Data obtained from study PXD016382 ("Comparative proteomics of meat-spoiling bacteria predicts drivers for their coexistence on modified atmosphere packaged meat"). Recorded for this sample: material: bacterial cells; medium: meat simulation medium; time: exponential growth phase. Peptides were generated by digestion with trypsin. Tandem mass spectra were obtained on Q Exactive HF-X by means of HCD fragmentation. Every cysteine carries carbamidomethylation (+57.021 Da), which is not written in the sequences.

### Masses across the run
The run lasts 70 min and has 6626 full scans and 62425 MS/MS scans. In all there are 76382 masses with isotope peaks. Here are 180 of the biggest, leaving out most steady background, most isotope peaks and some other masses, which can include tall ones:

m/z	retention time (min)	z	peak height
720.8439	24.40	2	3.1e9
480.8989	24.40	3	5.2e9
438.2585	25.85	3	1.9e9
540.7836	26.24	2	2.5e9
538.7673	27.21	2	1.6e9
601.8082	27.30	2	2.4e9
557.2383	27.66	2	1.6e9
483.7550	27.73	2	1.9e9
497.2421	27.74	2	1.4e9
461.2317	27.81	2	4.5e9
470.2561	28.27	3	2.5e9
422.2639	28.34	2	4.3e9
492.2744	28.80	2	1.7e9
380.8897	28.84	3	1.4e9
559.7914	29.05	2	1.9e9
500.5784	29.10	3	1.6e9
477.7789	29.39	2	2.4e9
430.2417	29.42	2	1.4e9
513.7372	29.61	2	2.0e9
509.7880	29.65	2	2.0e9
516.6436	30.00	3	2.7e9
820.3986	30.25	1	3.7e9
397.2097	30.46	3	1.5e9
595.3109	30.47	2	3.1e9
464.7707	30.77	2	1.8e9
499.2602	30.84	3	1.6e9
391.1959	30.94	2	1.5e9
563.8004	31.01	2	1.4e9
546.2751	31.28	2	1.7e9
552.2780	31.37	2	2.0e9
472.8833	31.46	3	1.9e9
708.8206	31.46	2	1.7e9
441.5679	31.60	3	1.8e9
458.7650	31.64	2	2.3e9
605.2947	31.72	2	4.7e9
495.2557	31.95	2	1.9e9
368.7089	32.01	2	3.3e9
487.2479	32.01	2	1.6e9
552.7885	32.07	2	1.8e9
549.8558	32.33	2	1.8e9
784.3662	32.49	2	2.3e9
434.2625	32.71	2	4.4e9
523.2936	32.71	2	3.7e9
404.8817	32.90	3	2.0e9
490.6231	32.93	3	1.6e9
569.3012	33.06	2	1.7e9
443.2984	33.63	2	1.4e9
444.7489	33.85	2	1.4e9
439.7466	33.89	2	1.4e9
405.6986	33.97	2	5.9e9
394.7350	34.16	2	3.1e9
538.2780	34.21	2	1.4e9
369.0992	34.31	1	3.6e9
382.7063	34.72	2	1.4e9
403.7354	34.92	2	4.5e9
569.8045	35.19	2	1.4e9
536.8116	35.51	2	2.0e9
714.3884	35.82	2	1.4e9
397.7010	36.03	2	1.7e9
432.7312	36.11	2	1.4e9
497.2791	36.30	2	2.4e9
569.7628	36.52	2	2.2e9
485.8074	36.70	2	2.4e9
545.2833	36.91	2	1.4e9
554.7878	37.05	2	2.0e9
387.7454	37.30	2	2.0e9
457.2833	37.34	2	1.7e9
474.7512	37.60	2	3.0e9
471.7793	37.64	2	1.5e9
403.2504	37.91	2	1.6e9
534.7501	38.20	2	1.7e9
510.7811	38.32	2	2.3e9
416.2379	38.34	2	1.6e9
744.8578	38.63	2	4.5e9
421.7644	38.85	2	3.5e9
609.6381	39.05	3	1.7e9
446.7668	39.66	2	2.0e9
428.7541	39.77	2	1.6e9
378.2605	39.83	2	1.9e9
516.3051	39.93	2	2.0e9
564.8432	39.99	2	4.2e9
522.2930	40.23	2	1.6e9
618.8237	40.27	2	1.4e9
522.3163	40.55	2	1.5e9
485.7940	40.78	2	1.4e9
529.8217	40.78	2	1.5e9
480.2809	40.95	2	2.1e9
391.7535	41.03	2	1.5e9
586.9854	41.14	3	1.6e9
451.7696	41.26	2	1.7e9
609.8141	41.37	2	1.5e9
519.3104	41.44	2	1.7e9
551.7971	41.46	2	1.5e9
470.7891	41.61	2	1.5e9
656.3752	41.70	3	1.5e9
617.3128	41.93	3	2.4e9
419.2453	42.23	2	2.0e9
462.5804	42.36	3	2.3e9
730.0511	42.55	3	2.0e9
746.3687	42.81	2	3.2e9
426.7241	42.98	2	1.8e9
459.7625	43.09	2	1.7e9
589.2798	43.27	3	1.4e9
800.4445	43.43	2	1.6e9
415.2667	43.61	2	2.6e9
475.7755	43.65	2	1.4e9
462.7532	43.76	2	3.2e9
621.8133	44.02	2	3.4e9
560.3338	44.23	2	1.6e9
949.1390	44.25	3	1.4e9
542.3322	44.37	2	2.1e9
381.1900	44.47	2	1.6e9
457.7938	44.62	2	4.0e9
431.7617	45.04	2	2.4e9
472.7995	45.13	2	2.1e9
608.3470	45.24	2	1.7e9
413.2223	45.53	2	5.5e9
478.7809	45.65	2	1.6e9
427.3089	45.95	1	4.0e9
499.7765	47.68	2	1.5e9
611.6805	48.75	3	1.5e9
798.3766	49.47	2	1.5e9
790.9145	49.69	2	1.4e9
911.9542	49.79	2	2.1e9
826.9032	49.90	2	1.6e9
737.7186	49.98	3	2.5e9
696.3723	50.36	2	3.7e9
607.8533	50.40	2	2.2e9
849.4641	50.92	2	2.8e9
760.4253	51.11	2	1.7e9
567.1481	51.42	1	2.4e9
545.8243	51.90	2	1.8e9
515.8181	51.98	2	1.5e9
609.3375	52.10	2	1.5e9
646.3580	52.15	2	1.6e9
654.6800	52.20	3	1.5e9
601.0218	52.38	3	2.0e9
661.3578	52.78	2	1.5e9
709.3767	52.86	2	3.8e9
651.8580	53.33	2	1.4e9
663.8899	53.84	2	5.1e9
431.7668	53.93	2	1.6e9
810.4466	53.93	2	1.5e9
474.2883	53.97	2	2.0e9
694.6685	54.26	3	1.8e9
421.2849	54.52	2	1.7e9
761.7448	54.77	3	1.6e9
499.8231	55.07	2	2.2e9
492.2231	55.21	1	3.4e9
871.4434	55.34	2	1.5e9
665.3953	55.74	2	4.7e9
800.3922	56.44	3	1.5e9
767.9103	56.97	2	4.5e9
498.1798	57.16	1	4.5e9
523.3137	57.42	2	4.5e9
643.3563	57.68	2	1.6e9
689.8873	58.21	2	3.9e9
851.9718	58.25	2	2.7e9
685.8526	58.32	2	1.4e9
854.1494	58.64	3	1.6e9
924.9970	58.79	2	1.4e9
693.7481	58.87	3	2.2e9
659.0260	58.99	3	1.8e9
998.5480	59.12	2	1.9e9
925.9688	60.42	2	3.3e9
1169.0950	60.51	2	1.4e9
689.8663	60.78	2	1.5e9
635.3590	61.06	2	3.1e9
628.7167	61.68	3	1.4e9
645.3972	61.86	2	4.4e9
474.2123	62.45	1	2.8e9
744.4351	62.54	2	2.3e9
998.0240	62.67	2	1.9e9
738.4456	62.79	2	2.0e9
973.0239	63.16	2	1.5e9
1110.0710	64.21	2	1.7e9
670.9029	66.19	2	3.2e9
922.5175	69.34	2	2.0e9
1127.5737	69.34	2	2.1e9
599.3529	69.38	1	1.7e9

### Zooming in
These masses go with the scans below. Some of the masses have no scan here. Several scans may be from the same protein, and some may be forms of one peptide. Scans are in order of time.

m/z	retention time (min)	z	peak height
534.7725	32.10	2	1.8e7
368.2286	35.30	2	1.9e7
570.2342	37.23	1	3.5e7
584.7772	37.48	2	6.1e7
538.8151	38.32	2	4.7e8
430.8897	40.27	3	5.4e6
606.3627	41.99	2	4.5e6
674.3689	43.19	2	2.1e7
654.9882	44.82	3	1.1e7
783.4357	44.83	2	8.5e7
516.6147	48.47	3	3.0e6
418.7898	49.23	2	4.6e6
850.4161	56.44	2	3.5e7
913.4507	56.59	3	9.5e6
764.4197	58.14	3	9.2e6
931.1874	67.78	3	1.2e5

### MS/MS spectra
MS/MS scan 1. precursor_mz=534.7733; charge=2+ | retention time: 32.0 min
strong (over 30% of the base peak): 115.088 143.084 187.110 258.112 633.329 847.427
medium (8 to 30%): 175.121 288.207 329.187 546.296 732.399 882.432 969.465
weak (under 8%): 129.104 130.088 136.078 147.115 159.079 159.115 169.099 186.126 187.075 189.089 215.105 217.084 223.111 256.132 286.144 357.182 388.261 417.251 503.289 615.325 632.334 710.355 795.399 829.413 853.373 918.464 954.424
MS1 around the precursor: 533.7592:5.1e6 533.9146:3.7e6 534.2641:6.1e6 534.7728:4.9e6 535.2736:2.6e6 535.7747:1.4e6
Leading candidate: VSSYEDAGIK [0.99]
From: EutP/PduV family microcompartment system protein (RAK27_04020, A0AAW9K303)
Labelled peaks: {"147.115": "y1", "388.261": "y4", "503.289": "y5", "632.334": "y6", "795.399": "y7", "882.432": "y8", "969.465": "y9", "187.110": "b2", "129.104": "y1-H2O", "130.088": "y1-NH3", "169.099": "b2-H2O", "256.132": "b3-H2O", "159.115": "a2", "136.078": "immonium Y"}

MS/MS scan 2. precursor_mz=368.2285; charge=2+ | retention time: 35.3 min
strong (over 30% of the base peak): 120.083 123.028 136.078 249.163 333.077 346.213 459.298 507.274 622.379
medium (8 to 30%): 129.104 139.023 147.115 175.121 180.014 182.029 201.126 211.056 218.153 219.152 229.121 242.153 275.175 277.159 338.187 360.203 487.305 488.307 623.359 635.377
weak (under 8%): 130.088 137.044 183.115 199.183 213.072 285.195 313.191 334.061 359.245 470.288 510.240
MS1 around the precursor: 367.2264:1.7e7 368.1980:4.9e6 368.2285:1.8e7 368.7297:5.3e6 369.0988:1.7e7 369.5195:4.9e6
Leading candidate: LYLAGAK [0.99]
From: EutP/PduV family microcompartment system protein (RAK27_04020, A0AAW9K303)
Labelled peaks: {"147.115": "y1", "218.153": "y2", "275.175": "y3", "346.213": "y4", "459.298": "y5", "277.159": "b2", "129.104": "y1-H2O", "130.088": "y1-NH3", "201.126": "y2-NH3", "249.163": "a2", "242.153": "internal LAG", "313.191": "internal LAGA", "136.078": "immonium Y"}

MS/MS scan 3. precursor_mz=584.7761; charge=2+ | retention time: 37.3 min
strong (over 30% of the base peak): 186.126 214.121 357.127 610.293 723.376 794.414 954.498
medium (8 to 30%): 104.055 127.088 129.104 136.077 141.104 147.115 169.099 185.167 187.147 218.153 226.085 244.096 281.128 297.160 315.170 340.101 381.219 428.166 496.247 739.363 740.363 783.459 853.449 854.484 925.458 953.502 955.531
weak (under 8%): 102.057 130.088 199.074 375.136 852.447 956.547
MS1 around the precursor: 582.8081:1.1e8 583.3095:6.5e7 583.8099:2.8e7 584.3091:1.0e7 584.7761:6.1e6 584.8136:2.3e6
Leading candidate: ENMALNDYAK [0.99]
From: Ribosomal protein L11 methyltransferase (prmA, A0AAW9JRU0)
Labelled peaks: {"147.115": "y1", "218.153": "y2", "381.219": "y3", "496.247": "y4", "610.293": "y5", "723.376": "y6", "794.414": "y7", "925.458": "y8", "244.096": "b2", "375.136": "b3", "129.104": "y1-H2O", "130.088": "y1-NH3", "226.085": "b2-H2O", "357.127": "b3-H2O", "428.166": "b4-H2O", "102.057": "a1", "104.055": "immonium M", "136.077": "immonium Y"}

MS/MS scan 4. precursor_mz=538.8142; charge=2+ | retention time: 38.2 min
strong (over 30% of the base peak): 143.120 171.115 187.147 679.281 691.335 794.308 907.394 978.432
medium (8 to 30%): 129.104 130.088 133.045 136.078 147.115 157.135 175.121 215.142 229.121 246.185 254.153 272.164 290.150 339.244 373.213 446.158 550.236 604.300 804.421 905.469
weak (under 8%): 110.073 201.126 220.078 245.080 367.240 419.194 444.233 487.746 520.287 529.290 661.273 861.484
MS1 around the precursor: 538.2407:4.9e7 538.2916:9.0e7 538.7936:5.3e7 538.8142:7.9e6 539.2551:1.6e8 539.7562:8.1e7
Leading candidate: unidentified

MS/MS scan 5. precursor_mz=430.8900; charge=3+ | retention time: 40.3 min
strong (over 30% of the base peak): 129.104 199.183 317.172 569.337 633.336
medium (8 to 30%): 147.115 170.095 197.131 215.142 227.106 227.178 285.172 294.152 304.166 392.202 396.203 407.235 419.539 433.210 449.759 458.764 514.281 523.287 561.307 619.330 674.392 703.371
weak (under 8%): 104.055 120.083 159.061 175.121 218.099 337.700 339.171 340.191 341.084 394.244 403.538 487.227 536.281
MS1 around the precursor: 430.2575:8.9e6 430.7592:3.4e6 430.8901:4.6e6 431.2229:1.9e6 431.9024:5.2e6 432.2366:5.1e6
Leading candidate: NMEEILKEER [0.99]
From: DUF1433 domain-containing protein (RAK27_13810, A0AAW9KC59)
Labelled peaks: {"175.121": "y1", "304.166": "y2", "433.210": "y3", "561.307": "y4", "674.392": "y5", "337.700": "y5 2+", "394.244": "y6 2+", "458.764": "y7 2+", "523.287": "y8 2+", "449.759": "y7-H2O 2+", "514.281": "y8-H2O 2+", "218.099": "a2", "104.055": "immonium M"}

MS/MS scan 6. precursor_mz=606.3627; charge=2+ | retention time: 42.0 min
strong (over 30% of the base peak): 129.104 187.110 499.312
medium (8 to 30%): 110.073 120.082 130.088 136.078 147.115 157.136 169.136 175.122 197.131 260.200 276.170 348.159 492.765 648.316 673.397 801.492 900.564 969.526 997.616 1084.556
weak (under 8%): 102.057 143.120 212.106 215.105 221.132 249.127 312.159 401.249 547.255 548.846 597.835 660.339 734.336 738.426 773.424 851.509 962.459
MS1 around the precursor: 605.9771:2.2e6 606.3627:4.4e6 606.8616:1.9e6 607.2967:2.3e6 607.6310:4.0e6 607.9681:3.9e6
Leading candidate: DVPVKANDLLK [0.99]
From: Ribosomal protein L11 methyltransferase (prmA, A0AAW9JRU0)
Labelled peaks: {"147.115": "y1", "260.200": "y2", "673.397": "y6", "801.492": "y7", "401.249": "y7 2+", "900.564": "y8", "997.616": "y9", "499.312": "y9 2+", "548.846": "y10 2+", "215.105": "b2", "312.159": "b3", "129.104": "y1-H2O", "130.088": "y1-NH3", "187.110": "a2", "169.136": "internal VP-CO", "197.131": "internal VP"}

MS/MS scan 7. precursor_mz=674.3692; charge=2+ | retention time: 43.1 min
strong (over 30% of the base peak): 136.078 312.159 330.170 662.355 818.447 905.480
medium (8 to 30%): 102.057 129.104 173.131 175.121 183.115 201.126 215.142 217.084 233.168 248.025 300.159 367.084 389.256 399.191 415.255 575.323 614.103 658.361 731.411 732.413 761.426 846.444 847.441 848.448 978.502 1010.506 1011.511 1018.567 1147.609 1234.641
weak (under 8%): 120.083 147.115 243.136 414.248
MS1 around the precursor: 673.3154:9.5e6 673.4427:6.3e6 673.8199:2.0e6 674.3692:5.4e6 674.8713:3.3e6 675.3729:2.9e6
Leading candidate: ISELSGVSADTIR [0.99]
From: MerR family transcriptional regulator (RAK27_17290, A0AAW9K9Y9)
Labelled peaks: {"175.121": "y1", "389.256": "y3", "575.323": "y5", "662.355": "y6", "761.426": "y7", "818.447": "y8", "905.480": "y9", "1018.567": "y10", "1147.609": "y11", "1234.641": "y12", "201.126": "b2", "330.170": "b3", "183.115": "b2-H2O", "312.159": "b3-H2O", "173.131": "a2", "215.142": "internal TI", "217.084": "internal SE", "243.136": "internal EL", "102.057": "immonium E"}

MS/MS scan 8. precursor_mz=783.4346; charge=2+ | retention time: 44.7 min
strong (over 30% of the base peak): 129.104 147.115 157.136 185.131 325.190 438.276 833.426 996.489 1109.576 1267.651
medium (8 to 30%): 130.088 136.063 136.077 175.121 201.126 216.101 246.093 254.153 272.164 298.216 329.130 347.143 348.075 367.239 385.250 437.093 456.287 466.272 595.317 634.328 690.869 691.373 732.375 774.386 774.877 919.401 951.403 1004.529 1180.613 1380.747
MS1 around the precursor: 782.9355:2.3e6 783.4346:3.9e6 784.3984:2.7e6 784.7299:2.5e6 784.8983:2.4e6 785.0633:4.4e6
Leading candidate: unassigned

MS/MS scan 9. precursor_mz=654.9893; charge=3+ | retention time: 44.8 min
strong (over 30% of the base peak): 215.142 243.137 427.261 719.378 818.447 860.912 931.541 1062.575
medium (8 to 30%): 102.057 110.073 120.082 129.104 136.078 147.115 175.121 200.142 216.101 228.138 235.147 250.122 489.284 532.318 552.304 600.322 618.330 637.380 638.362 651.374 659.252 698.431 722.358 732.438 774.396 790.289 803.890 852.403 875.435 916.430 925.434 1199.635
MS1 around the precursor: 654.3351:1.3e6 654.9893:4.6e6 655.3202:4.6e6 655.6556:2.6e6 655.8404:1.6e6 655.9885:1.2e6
Leading candidate: LENYDEHMLVTENSLR [0.99]
From: MerR family transcriptional regulator (RAK27_17290, A0AAW9K9Y9)
Labelled peaks: {"175.121": "y1", "489.284": "y4", "618.330": "y5", "719.378": "y6", "818.447": "y7", "931.541": "y8", "1062.575": "y9", "1199.635": "y10", "600.322": "y10 2+", "722.358": "y12 2+", "803.890": "y13 2+", "860.912": "y14 2+", "925.434": "y15 2+", "243.137": "b2", "852.403": "y14-NH3 2+", "916.430": "y15-H2O 2+", "215.142": "a2", "102.057": "immonium E", "110.073": "immonium H", "136.078": "immonium Y"}

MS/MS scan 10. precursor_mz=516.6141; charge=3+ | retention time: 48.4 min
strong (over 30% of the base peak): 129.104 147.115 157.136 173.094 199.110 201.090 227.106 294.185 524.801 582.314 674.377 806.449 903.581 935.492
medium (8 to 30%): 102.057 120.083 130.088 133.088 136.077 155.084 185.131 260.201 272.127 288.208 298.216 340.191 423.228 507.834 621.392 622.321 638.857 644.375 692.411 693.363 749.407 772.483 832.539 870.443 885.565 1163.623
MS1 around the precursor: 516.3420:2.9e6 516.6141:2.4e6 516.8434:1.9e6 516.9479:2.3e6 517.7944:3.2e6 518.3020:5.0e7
Leading candidate: AEALN(deam)GAIDRLEFK [0.99]
From: MerR family transcriptional regulator (RAK27_17290, A0AAW9K9Y9)
Labelled peaks: {"147.115": "y1", "294.185": "y2", "423.228": "y3", "692.411": "y5", "524.801": "y9 2+", "1163.623": "y10", "582.314": "y10 2+", "638.857": "y11 2+", "674.377": "y12 2+", "201.090": "b2", "272.127": "b3", "129.104": "y1-H2O", "130.088": "y1-NH3", "173.094": "a2", "157.136": "internal AL-CO", "185.131": "internal AL", "102.057": "immonium E", "120.083": "immonium F"}

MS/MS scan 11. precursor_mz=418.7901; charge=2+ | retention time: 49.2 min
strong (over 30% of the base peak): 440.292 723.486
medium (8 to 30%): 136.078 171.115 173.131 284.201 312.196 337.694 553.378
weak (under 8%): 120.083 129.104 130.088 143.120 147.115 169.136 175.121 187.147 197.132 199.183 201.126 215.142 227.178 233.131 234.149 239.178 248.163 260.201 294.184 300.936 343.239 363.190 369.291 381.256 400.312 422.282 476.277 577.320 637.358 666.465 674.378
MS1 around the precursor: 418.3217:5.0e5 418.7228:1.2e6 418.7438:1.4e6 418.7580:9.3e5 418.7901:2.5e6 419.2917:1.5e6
Leading candidate: IGLIPPVK [0.99]
From: MerR family transcriptional regulator (RAK27_17290, A0AAW9K9Y9)
Labelled peaks: {"147.115": "y1", "343.239": "y3", "440.292": "y4", "553.378": "y5", "666.465": "y6", "723.486": "y7", "171.115": "b2", "284.201": "b3", "129.104": "y1-H2O", "130.088": "y1-NH3", "422.282": "y4-H2O", "143.120": "a2", "169.136": "internal PV-CO", "197.132": "internal PV", "199.183": "internal LI-CO", "227.178": "internal LI", "294.184": "internal PPV", "381.256": "internal GLIP"}

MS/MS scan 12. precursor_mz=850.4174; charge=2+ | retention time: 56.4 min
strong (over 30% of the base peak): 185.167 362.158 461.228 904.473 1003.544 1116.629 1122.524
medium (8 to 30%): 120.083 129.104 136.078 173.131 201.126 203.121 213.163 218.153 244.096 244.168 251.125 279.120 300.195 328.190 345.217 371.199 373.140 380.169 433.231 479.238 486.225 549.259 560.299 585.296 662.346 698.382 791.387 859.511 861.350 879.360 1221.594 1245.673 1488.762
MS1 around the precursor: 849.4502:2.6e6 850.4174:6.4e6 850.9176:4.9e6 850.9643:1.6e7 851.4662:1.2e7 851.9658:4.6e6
Leading candidate: FMTVVPSWEDYTPK [0.90]
From: Ribosomal protein L11 methyltransferase (prmA, A0AAW9JRU0)
Labelled peaks: {"244.168": "y2", "345.217": "y3", "1122.524": "y9", "1221.594": "y10", "279.120": "b2", "380.169": "b3", "479.238": "b4", "129.104": "y1-H2O", "328.190": "y3-NH3", "362.158": "b3-H2O", "461.228": "b4-H2O", "560.299": "b5-H2O", "251.125": "a2", "300.195": "internal TVV", "120.083": "immonium F", "136.078": "immonium Y"}
Another precursor seems to contribute: LVDQEIVLEISDEAK [z=2] - b2 213.163, y2 218.153, y5 549.259, b5 585.296, y6 662.346, b6 698.382, y7 791.387, y8 904.473, y9 1003.544, y10 1116.629, y11 1245.673, y13 1488.762

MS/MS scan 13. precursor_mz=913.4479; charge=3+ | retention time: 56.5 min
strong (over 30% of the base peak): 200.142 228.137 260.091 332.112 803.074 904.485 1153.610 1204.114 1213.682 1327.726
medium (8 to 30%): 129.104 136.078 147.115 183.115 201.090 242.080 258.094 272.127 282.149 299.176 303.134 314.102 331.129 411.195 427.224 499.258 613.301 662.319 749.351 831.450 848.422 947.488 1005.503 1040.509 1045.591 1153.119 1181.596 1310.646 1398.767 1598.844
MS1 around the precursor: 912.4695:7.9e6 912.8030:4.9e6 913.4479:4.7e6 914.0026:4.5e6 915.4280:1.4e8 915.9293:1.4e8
Leading candidate: unknown

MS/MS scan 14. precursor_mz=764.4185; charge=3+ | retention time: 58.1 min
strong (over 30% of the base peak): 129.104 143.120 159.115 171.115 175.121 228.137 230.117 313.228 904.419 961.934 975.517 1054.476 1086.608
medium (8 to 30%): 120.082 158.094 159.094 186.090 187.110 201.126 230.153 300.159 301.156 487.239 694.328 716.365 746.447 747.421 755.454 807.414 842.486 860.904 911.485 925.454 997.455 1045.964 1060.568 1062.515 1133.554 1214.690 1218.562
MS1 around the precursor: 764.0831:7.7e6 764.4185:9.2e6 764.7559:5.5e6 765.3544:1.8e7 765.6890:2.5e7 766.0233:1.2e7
Leading candidate: unknown

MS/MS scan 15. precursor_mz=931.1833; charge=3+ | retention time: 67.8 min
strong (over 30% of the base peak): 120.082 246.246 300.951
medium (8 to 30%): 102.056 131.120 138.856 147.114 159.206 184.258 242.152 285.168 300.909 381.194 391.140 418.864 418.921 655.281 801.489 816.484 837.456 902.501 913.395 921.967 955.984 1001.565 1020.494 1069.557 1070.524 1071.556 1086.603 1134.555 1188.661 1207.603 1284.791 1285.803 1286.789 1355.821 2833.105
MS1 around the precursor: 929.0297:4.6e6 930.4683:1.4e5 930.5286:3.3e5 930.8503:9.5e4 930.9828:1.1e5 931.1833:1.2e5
Leading candidate: unidentified

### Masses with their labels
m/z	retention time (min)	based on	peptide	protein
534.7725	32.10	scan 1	VSSYEDAGIK	EutP/PduV family microcompartment system protein (A0AAW9K303)
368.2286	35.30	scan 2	LYLAGAK	EutP/PduV family microcompartment system protein (A0AAW9K303)
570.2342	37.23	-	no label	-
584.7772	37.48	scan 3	ENMALNDYAK	prmA
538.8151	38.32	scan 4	no label	-
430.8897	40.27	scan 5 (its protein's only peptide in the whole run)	NMEEILKEER	DUF1433 domain-containing protein (A0AAW9KC59) (rests on one peptide)
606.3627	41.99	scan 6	DVPVKANDLLK	prmA
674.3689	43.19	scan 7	ISELSGVSADTIR	MerR family transcriptional regulator (A0AAW9K9Y9)
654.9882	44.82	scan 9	LENYDEHMLVTENSLR	MerR family transcriptional regulator (A0AAW9K9Y9)
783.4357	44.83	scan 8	no label	-
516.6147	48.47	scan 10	AEALN(deam)GAIDRLEFK	MerR family transcriptional regulator (A0AAW9K9Y9)
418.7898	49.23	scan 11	IGLIPPVK	MerR family transcriptional regulator (A0AAW9K9Y9)
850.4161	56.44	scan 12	FMTVVPSWEDYTPK	prmA
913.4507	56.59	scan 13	no label	-
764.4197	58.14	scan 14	no label	-
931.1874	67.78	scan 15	no label	-

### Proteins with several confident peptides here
- Scans 1 and 2: 2 peptides of EutP/PduV family microcompartment system protein (RAK27_04020, A0AAW9K303). These scans cover residues 115-121 and 126-135 of its 142 residues.
- Scans 3, 6 and 12: 3 peptides of Ribosomal protein L11 methyltransferase (prmA, A0AAW9JRU0). These scans cover residues 126-139 and 216-236 of its 316 residues.
- Scans 7, 9, 10 and 11: 4 peptides of MerR family transcriptional regulator (RAK27_17290, A0AAW9K9Y9). These scans cover residues 6-18, 23-30 and 95-124 of its 130 residues.